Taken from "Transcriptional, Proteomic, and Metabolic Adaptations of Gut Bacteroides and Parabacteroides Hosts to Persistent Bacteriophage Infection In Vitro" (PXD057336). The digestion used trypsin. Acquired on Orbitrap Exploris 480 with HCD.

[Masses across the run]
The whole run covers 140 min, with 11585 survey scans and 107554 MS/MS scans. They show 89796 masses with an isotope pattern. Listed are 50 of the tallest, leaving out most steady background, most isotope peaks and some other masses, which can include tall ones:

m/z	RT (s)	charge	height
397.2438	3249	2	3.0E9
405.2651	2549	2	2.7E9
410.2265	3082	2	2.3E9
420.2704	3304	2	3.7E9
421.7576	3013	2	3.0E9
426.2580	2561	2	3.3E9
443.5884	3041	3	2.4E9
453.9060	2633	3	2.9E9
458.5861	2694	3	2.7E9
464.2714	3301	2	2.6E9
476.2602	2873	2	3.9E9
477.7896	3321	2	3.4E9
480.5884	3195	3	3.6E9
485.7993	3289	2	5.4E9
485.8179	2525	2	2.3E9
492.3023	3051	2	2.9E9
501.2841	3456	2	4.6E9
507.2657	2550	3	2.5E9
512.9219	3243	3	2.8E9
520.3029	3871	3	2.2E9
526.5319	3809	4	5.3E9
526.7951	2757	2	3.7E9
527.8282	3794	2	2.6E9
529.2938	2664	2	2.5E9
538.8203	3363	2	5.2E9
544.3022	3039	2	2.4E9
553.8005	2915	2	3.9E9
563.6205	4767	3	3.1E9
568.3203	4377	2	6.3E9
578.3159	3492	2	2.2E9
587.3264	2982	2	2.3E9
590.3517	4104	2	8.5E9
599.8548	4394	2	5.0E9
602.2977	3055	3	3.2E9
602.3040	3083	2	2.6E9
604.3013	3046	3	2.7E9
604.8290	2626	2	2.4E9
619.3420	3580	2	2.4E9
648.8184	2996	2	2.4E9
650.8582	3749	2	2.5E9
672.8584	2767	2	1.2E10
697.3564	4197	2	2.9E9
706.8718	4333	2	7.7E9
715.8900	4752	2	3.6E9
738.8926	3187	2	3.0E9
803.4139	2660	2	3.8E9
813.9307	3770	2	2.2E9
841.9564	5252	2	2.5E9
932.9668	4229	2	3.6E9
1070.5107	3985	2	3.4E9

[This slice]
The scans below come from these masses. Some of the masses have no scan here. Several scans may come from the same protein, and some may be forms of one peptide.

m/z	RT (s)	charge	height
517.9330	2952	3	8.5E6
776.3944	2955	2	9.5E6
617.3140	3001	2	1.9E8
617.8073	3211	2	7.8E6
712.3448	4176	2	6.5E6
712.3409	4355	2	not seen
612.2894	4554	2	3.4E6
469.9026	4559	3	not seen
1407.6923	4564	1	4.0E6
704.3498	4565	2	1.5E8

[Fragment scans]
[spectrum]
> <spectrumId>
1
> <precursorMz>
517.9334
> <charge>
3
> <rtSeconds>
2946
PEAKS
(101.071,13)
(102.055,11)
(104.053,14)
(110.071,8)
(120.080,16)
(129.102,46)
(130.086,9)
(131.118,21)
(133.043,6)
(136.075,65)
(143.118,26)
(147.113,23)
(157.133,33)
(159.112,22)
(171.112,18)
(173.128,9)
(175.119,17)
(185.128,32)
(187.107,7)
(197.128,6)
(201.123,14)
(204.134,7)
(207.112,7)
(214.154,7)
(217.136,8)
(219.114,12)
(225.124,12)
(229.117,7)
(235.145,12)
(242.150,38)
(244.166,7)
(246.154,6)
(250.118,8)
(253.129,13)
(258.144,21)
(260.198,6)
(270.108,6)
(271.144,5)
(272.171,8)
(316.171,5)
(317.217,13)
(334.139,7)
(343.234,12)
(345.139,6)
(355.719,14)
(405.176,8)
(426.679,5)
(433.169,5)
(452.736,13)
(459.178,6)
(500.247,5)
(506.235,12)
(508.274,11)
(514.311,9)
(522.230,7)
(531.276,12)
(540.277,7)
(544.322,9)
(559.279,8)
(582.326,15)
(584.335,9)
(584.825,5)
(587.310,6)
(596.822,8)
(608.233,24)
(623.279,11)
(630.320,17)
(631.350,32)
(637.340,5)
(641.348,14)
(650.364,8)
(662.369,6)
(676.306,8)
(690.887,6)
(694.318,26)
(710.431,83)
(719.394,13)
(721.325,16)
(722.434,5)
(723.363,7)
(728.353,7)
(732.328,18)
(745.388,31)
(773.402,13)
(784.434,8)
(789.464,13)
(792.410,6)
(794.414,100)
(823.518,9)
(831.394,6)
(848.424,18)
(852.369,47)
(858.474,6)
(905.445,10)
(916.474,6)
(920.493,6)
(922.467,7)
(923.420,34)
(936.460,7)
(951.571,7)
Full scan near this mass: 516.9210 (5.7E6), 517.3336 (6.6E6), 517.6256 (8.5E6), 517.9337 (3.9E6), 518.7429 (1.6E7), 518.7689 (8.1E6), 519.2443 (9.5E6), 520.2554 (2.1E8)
Leading candidate: KALPGDYIATM(ox)EAR
P(correct): 90%
Peak identities:
imm. E: 102.055
imm. M: 104.053
imm. Y: 136.075
y1+: 175.119
b4-NH3++: 197.128
y2+: 246.154
y4+: 522.230
y5-CH4SO+: 559.279
b6+: 582.326
y5+: 623.279
y6-CH4SO+: 630.320
y6-H2O+: 676.306
y6+: 694.318
b7-NH3+: 728.353
b7+: 745.388
b8+: 858.474
Probable co-eluting peptide: LGVNSEQIPVNKPR, charge 3, m/z 517.63; its peaks: b2+ 171.112, y2+ 272.171, y4+ 514.311, y6+ 710.431, y7+ 823.518, y8+ 951.571

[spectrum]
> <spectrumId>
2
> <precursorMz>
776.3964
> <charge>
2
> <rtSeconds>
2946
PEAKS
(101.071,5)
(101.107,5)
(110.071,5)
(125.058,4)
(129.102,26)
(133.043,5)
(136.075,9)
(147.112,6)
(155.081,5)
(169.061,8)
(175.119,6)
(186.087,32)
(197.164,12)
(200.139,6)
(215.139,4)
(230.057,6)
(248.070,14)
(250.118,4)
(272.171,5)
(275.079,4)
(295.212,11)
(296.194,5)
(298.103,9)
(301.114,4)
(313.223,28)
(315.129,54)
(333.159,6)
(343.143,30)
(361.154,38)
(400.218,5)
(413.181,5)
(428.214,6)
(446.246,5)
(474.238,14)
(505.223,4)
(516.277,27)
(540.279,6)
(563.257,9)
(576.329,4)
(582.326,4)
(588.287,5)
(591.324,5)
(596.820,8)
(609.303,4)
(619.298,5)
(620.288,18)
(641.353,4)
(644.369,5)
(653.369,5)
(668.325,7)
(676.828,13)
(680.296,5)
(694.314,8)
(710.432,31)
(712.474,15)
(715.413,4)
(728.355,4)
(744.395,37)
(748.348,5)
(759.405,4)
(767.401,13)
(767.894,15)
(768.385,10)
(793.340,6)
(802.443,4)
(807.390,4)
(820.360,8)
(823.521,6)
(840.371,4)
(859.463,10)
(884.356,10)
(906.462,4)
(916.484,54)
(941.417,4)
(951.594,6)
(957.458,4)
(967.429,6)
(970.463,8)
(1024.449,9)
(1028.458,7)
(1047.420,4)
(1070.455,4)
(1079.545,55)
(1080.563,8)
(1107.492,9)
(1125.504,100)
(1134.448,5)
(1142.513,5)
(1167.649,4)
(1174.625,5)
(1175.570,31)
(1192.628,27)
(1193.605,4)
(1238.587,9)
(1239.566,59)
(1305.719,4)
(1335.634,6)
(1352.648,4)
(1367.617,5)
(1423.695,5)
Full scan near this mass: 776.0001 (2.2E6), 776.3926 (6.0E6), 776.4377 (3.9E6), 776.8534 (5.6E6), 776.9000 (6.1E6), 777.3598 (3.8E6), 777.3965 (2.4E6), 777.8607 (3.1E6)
The same neutral mass as scan 1, in a different charge state and at about the same time. Shared peaks include that scan's b6+, y1+ and y6+.
Leading candidate: KALPGDYIATM(ox)EAR
P(correct): 99%
Peak identities:
a1+: 101.107
imm. Y: 136.075
y1+: 175.119
b2+: 200.139
b3-H2O+: 295.212
b3-NH3+: 296.194
b3+: 313.223
b6+: 582.326
y11-CH4SO++: 588.287
y11++: 620.288
y12++: 676.828
y6+: 694.314
b7-NH3+: 728.355
precursor-CH4SO++: 744.395
y8-CH4SO+: 906.462
y8+: 970.463
y10+: 1142.513
y11-CH4SO+: 1175.570
y11+: 1239.566
y12-NH3+: 1335.634
y12+: 1352.648
y13+: 1423.695
Probable co-eluting peptide: TLHPDNM(ox)AAGPASYGM(ox)TDTMGR, charge 3, m/z 776.00; its peaks: b2+ 215.139, y8+ 884.356, b9+ 967.429, b10+ 1024.449, y9+ 1047.420, y10+ 1134.448

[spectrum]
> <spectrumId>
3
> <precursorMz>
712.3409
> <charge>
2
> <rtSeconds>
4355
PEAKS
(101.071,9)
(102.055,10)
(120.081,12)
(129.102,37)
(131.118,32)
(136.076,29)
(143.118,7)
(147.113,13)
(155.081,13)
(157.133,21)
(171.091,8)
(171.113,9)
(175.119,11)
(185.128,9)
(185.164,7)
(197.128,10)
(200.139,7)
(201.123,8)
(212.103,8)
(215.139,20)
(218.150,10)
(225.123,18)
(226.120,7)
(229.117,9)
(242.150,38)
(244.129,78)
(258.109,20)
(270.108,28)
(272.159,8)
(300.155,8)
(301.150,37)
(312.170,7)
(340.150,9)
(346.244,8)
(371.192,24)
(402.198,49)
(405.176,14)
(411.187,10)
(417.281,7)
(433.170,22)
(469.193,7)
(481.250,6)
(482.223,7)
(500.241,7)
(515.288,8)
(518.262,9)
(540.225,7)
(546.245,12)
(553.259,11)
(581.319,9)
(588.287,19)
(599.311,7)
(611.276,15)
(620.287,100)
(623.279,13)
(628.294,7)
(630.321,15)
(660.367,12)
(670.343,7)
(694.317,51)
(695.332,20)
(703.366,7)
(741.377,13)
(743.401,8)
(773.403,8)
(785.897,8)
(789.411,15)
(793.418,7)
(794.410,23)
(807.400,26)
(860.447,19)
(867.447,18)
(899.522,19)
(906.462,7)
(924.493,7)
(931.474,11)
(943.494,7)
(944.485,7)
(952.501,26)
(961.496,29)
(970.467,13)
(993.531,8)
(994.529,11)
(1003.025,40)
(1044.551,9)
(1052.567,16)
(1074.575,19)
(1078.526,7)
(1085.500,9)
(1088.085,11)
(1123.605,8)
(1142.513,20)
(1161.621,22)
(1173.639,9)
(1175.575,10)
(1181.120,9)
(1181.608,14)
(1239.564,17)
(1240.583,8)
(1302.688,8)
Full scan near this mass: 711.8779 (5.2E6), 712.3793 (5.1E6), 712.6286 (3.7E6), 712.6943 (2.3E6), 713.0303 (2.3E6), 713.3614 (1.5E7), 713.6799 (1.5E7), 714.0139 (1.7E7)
Compared with scan 2, this peptide measures about 128.11 Da lighter. The peaks in common include that scan's y1+, y6+, y8+, y10+, y11+ and y11++.
Leading candidate: ALPGDYIATM(ox)EAR
P(correct): 90%
Peak identities:
imm. E: 102.055
imm. Y: 136.076
a2+: 157.133
y1+: 175.119
b2+: 185.128
internal PGD: 270.108
internal PGDY: 433.170
y11-CH4SO++: 588.287
y11-H2O++: 611.276
y11++: 620.287
y5+: 623.279
y6-CH4SO+: 630.321
y6+: 694.317
y7-CH4SO+: 743.401
y7+: 807.400
y8-CH4SO+: 906.462
y8+: 970.467
y9+: 1085.500
y10+: 1142.513
y11+: 1239.564
Probable co-eluting peptide: IQELDAAVTGLSTDKEVLTAENEAKAK, charge 4, m/z 711.88; its peaks: y1+ 147.113, y2+ 218.150, b2+ 242.150, y3+ 346.244, b3+ 371.192, y4+ 417.281, y6+ 660.367, b6+ 670.343, b7+ 741.377, y7+ 789.411, y8+ 860.447, y9+ 961.496, y10+ 1074.575, y11+ 1173.639, y12+ 1302.688

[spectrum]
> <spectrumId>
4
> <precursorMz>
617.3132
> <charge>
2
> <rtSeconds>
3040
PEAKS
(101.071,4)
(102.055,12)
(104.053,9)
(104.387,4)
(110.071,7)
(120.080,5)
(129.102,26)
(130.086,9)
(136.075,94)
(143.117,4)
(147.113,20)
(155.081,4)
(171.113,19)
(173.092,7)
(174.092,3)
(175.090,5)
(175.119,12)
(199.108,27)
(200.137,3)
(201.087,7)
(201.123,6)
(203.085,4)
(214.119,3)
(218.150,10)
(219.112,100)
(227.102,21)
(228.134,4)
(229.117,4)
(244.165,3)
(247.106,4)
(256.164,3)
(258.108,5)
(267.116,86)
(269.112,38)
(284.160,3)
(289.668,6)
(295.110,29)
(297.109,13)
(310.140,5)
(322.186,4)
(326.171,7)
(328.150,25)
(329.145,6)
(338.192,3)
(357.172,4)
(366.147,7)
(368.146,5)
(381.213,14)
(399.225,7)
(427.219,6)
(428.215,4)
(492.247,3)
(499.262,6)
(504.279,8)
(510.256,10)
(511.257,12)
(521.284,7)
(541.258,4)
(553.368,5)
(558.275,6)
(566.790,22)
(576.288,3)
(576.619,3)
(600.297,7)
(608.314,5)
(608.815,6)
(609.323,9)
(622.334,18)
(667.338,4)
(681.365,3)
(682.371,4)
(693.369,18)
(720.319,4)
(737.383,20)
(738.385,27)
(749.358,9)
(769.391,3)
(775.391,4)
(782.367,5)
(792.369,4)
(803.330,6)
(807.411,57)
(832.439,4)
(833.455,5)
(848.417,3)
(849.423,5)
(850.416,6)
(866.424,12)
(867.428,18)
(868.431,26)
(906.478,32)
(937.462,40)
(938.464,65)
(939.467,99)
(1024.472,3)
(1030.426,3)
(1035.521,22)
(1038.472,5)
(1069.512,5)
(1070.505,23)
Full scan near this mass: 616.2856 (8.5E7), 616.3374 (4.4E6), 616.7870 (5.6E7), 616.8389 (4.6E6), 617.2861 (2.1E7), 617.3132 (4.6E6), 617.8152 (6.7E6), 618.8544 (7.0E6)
Leading candidate: TPEVNATAQFR
P(correct): 99%
Peak identities:
imm. Q: 101.071
imm. E: 102.055
imm. F: 120.080
a2+: 171.113
y1+: 175.119
b2+: 199.108
b3-H2O+: 310.140
y2+: 322.186
internal PEV: 326.171
b3+: 328.150
a4+: 399.225
b4+: 427.219
y4+: 521.284
b5+: 541.258
y10-NH3++: 558.275
y10++: 566.790
precursor-H2O++: 608.314
precursor-H2O++ isotope: 608.815
y5+: 622.334
y6+: 693.369
y7+: 807.411
y8+: 906.478
y9+: 1035.521
Probable co-eluting peptide: YMAEGAVEYAK, charge 2, m/z 616.29; its peaks: y1+ 147.113, y2+ 218.150, b2+ 295.110, b3+ 366.147, y3+ 381.213, y4+ 510.256, y5+ 609.323, y7+ 737.383, y8+ 866.424, y9+ 937.462

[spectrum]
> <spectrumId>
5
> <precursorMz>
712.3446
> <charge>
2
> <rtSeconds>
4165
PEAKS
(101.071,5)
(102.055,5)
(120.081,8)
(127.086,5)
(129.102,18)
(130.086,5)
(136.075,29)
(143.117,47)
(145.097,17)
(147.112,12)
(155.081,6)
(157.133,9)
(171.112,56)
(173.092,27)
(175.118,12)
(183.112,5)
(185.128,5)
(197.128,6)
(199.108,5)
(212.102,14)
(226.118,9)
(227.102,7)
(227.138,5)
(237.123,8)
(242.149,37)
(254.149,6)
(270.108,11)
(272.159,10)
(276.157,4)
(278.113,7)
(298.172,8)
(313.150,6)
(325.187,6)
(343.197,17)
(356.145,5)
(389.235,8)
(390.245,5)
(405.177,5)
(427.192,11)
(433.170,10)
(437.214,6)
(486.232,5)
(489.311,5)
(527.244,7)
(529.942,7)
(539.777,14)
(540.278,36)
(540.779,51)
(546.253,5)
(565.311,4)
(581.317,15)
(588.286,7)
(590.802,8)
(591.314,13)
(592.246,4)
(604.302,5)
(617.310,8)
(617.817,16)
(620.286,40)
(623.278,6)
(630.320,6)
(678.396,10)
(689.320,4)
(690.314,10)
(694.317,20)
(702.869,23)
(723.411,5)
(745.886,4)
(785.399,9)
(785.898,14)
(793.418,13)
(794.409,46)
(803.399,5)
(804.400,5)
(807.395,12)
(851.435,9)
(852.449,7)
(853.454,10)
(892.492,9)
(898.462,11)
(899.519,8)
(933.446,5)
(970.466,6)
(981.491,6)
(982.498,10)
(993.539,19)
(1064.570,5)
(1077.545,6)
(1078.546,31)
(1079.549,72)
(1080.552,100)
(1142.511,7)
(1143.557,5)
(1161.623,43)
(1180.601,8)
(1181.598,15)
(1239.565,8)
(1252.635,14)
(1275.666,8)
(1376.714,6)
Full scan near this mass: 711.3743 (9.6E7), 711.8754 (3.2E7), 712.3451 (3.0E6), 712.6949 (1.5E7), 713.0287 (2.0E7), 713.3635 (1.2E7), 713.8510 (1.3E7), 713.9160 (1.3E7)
Same precursor as scan 3, but 3 min earlier. Shared peaks include scan 3's y1+, y5+, y6+, y7+, y8+, y10+, y11+ and y11++.
Leading candidate: ALPGDYIATM(ox)EAR
P(correct): 90%
Peak identities:
imm. E: 102.055
imm. Y: 136.075
a2+: 157.133
y1+: 175.118
b2+: 185.128
y11-CH4SO++: 588.286
y11++: 620.286
y5+: 623.278
y6-CH4SO+: 630.320
y6+: 694.317
y7+: 807.395
y8+: 970.466
y10+: 1142.511
y11+: 1239.565
Probable co-eluting peptide: IGTYNPNTNPATVDLKFDR, charge 3, m/z 712.69; its peaks: b2+ 171.112, b3+ 272.159, y3+ 437.214, y4+ 565.311, y5+ 678.396, y6+ 793.418, y7+ 892.492, y8+ 993.539, y9+ 1064.570, y10+ 1161.623, y11+ 1275.666, y12+ 1376.714

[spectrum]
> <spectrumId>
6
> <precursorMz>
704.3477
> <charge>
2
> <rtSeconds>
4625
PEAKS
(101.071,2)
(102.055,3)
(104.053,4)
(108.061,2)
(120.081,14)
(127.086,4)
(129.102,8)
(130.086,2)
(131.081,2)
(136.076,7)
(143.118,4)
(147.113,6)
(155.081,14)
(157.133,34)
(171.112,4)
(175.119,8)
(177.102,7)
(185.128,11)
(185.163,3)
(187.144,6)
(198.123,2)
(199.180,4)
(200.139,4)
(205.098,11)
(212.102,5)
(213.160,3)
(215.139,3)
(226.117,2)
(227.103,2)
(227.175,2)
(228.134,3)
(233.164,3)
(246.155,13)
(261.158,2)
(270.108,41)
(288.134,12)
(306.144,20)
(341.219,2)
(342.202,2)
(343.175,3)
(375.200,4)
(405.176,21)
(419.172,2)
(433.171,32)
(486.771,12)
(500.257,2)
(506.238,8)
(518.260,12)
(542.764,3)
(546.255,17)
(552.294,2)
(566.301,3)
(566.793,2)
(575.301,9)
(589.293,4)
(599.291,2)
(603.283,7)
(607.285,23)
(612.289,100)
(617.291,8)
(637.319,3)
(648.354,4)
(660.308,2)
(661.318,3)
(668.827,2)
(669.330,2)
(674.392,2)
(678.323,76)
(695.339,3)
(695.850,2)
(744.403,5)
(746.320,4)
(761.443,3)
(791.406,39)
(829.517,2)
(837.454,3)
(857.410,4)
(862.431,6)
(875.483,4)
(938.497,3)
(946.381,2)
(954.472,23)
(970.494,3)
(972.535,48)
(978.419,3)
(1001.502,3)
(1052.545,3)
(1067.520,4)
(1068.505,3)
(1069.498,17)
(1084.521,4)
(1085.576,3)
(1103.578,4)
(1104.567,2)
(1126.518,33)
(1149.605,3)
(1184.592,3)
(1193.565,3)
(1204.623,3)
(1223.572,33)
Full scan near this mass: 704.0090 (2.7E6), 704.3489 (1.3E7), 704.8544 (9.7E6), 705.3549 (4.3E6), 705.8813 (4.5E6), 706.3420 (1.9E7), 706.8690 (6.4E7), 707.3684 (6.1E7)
Relative to scan 3, the neutral mass is about 15.99 Da lighter. Shared peaks include scan 3's b2+ and y1+. Moved by the same mass: scan 3's y5+ to 607.285, y6+ to 678.323, y7+ to 791.406, y8+ to 954.472, y9+ to 1069.498.
Leading candidate: ALPGDYIATMEAR
P(correct): 99%
Peak identities:
imm. E: 102.055
imm. M: 104.053
internal PG-CO: 127.086
imm. Y: 136.076
internal PG: 155.081
a2+: 157.133
y1+: 175.119
b2+: 185.128
y2+: 246.155
internal PGD: 270.108
y3+: 375.200
internal PGDY: 433.171
y4+: 506.238
internal PGDYI: 546.255
a6+: 589.293
y11-H2O++: 603.283
y5+: 607.285
y11++: 612.289
b6+: 617.291
y6-H2O+: 660.308
y12++: 668.827
y12++ isotope: 669.330
y6+: 678.323
precursor-H2O++: 695.339
y7+: 791.406
y8+: 954.472
y9+: 1069.498
y10+: 1126.518
y11+: 1223.572

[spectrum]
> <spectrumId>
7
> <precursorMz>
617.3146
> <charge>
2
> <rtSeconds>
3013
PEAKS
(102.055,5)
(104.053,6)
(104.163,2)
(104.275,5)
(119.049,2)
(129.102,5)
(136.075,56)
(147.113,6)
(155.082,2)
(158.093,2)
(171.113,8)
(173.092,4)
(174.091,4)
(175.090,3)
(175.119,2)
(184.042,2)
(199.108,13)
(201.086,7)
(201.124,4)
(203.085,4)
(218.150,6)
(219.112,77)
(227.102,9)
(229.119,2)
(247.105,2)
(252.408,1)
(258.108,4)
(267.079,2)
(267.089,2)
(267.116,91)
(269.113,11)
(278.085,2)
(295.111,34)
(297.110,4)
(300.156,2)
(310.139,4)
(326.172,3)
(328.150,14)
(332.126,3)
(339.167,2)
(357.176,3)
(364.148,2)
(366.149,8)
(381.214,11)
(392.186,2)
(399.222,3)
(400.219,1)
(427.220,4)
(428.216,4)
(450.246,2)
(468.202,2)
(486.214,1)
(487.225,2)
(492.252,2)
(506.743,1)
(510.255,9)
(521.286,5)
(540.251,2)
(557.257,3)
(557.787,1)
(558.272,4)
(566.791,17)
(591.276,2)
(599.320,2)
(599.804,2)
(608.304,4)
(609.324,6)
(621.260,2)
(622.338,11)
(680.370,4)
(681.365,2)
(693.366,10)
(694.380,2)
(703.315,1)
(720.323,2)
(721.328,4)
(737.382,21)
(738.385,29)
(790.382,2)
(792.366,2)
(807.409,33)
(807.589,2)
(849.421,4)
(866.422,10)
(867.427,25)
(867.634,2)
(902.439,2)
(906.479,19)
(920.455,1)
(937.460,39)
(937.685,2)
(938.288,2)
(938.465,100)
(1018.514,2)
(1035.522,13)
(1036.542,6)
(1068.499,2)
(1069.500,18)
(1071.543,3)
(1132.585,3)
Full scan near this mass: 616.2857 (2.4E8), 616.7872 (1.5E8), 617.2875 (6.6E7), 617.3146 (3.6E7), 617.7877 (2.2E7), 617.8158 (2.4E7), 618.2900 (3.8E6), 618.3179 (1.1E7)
The same precursor as scan 4 and at about the same time. Recurring here: scan 4's y1+, y4+, y5+, y6+, y7+, y8+, y9+ and y10++.
Leading candidate: TPEVNATAQFR
P(correct): 99%
Peak identities:
imm. E: 102.055
y1-NH3+: 158.093
a2+: 171.113
y1+: 175.119
b2+: 199.108
a3+: 300.156
b3-H2O+: 310.139
b3+: 328.150
a4+: 399.222
b4+: 427.220
y3+: 450.246
y4+: 521.286
y10-H2O++: 557.787
y10-NH3++: 558.272
y10++: 566.791
precursor-H2O++: 608.304
y5+: 622.338
y6+: 693.366
y7-NH3+: 790.382
y7+: 807.409
y8+: 906.479
y9+: 1035.522
y10+: 1132.585
Probable co-eluting peptide: YMAEGAVEYAK, charge 2, m/z 616.29; its peaks: y1+ 147.113, y2+ 218.150, b2+ 295.111, b3+ 366.149, y3+ 381.214, y4+ 510.255, y5+ 609.324, y7+ 737.382, y8+ 866.422, y9+ 937.460, y10+ 1068.499

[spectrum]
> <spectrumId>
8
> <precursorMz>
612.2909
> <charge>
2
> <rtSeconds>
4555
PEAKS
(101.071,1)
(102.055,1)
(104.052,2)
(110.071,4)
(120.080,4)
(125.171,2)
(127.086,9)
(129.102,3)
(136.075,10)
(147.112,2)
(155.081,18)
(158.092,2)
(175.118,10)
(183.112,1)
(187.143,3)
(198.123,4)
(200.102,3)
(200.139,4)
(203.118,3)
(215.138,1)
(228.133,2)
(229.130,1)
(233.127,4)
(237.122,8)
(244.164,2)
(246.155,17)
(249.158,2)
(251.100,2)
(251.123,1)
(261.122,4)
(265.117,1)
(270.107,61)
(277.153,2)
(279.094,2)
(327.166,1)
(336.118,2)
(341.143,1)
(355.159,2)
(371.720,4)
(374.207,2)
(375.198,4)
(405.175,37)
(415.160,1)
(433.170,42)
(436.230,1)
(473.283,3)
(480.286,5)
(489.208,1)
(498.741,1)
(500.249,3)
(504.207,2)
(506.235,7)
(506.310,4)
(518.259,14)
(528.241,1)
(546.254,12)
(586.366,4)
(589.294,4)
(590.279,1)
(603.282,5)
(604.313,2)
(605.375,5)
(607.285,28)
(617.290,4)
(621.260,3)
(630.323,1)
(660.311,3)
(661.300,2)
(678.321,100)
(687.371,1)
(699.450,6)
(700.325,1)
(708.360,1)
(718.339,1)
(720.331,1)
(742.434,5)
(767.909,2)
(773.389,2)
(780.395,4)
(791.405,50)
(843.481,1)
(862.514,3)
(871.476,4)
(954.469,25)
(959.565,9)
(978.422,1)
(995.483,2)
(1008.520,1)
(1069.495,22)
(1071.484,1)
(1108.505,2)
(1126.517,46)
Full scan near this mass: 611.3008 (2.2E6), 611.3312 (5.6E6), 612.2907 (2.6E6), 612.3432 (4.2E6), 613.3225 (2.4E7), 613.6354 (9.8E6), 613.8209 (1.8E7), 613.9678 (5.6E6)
Relative to scan 6, the neutral mass is about 184.11 Da lighter. Shared peaks include scan 6's y3+, y4+, y5+, y6+, y7+, y8+, y9+ and y10+. Moved by the same mass: that scan's b6+ to 433.170 (b4+ here).
Leading candidate: PGDYIATMEAR
P(correct): 99%
Peak identities:
imm. E: 102.055
imm. M: 104.052
a2+: 127.086
imm. Y: 136.075
b2+: 155.081
y1-NH3+: 158.092
y1+: 175.118
y2-NH3+: 229.130
y2+: 246.155
internal YI-CO: 249.158
b3+: 270.107
internal YI: 277.153
internal GDY: 336.118
y3+: 375.198
a4+: 405.175
b4-H2O+: 415.160
b4+: 433.170
y4-NH3+: 489.208
y4+: 506.235
a5+: 518.259
b5-H2O+: 528.241
b5+: 546.254
a6+: 589.294
precursor-H2O++: 603.282
y5+: 607.285
b6+: 617.290
y6-H2O+: 660.311
y6-NH3+: 661.300
y6+: 678.321
b7-H2O+: 700.325
b7+: 718.339
y7-H2O+: 773.389
y7+: 791.405
y8+: 954.469
b9+: 978.422
y9+: 1069.495
y10-H2O+: 1108.505
y10+: 1126.517

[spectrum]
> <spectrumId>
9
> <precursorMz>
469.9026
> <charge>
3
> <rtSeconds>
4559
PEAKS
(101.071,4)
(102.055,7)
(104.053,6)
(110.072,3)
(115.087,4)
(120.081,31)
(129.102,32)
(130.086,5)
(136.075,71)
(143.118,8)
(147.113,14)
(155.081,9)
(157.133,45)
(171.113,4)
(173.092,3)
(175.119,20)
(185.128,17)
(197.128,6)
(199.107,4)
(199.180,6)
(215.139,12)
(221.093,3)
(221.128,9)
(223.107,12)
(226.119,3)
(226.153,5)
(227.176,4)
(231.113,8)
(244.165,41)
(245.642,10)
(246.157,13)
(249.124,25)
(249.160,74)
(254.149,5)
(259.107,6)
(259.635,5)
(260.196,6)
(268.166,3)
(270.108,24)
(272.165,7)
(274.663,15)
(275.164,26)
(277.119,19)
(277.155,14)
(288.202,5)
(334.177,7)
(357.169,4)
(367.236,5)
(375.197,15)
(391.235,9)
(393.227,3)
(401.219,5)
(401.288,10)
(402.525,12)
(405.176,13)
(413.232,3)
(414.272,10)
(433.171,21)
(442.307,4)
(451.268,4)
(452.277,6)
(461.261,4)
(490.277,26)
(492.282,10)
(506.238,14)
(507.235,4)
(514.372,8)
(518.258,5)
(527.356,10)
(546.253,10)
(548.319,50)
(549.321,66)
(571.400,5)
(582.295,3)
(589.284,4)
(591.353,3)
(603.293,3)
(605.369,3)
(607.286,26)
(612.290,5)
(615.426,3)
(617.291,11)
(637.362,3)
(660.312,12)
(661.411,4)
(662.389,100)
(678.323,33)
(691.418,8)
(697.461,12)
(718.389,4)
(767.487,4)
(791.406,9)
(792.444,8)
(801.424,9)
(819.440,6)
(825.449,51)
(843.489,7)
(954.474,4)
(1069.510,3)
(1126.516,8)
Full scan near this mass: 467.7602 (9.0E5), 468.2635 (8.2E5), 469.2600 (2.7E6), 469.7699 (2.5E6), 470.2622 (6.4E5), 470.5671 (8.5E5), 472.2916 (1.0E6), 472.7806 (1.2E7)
The same neutral mass as scan 6, in a different charge state. Recurring here: that scan's y3+, y4+, y5+, y6+, y7+, y8+, y10+ and y11++.
Leading candidate: ALPGDYIATMEAR
P(correct): 99%
Peak identities:
imm. E: 102.055
imm. M: 104.053
imm. Y: 136.075
a2+: 157.133
y1+: 175.119
b2+: 185.128
y2+: 246.157
internal LPG: 268.166
internal PGD: 270.108
y3+: 375.197
internal PGDY: 433.171
y4+: 506.238
internal PGDYI: 546.253
y5+: 607.286
y11++: 612.290
b6+: 617.291
y6-H2O+: 660.312
y6+: 678.323
y7+: 791.406
y8+: 954.474
y10+: 1126.516
Probable co-eluting peptide: IYGITFPK, charge 2, m/z 469.77; its peaks: y1+ 147.113, y2+ 244.165, b2+ 277.155, b3+ 334.177, y3+ 391.235, y4+ 492.282, y5+ 605.369, y6+ 662.389, y7+ 825.449

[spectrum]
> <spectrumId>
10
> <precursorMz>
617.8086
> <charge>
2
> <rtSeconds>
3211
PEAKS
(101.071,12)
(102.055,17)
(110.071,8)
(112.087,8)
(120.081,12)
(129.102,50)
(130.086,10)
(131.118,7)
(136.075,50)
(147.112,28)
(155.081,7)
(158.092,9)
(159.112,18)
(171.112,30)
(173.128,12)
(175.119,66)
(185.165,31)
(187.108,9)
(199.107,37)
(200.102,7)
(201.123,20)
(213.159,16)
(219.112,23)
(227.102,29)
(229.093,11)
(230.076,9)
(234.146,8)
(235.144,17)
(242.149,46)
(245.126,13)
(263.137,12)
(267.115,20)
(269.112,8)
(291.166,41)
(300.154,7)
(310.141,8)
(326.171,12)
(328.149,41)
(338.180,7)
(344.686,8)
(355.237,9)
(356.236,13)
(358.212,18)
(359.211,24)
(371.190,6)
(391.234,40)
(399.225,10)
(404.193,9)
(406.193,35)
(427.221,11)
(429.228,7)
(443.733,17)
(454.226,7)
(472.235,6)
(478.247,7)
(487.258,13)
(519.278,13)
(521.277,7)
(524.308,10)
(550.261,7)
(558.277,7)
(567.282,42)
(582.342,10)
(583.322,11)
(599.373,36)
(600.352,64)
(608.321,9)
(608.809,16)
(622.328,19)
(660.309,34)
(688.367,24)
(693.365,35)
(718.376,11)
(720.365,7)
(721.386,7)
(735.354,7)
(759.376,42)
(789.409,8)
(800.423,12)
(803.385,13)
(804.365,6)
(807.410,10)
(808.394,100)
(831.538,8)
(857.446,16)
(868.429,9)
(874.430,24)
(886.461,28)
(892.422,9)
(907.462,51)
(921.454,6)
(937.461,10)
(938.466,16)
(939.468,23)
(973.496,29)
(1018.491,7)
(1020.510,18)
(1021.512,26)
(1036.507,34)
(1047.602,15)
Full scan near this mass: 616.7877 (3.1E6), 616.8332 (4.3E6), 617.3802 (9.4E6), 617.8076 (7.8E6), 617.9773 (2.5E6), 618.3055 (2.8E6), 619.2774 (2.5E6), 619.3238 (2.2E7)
Relative to scan 7, the neutral mass is about 0.99 Da heavier. The peaks in common include scan 7's b2+, b3+, b4+, y1+, y4+, y5+ and y6+. Shifted by that mass, divided by the ion's charge: that scan's y7+ to 808.394, y8+ to 907.462, y9+ to 1036.507, y10++ to 567.282.
Leading candidate: TPEVN(deam)ATAQFR
P(correct): 99%
Peak identities:
imm. Q: 101.071
imm. E: 102.055
imm. R-NH3: 112.087
imm. F: 120.081
y1-NH3+: 158.092
a2+: 171.112
y1+: 175.119
b2+: 199.107
a3+: 300.154
b3-H2O+: 310.141
internal PEV: 326.171
b3+: 328.149
y6-H2O++: 338.180
a4+: 399.225
b4+: 427.221
y4+: 521.277
y10-H2O++: 558.277
y10++: 567.282
precursor-H2O++: 608.809
y5+: 622.328
y6+: 693.365
y7+: 808.394
y8+: 907.462
y9-H2O+: 1018.491
y9+: 1036.507

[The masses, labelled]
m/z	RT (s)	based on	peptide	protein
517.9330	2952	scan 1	KALPGDYIATM(ox)EAR	Alpha-galactosidase NEW3 domain-containing protein (A0A3E4L158)
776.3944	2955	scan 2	KALPGDYIATM(ox)EAR	Alpha-galactosidase NEW3 domain-containing protein (A0A3E4L158)
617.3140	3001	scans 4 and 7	TPEVNATAQFR	Alpha-galactosidase NEW3 domain-containing protein (A0A3E4L158)
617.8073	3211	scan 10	TPEVN(deam)ATAQFR	Alpha-galactosidase NEW3 domain-containing protein (A0A3E4L158)
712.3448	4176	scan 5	ALPGDYIATM(ox)EAR	Alpha-galactosidase NEW3 domain-containing protein (A0A3E4L158)
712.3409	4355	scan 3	ALPGDYIATM(ox)EAR	Alpha-galactosidase NEW3 domain-containing protein (A0A3E4L158)
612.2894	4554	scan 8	PGDYIATMEAR	Alpha-galactosidase NEW3 domain-containing protein (A0A3E4L158)
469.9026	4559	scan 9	ALPGDYIATMEAR	Alpha-galactosidase NEW3 domain-containing protein (A0A3E4L158)
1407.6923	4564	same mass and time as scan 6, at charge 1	ALPGDYIATMEAR	Alpha-galactosidase NEW3 domain-containing protein (A0A3E4L158)
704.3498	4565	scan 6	ALPGDYIATMEAR	Alpha-galactosidase NEW3 domain-containing protein (A0A3E4L158)

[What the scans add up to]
- Scans 1, 2, 3, 4, 5, 6, 7, 8, 9 and 10: 4 peptides of Alpha-galactosidase NEW3 domain-containing protein (DWX27_05230, A0A3E4L158, Bacteroides intestinalis). These scans cover residues 324-348 of its 382 residues.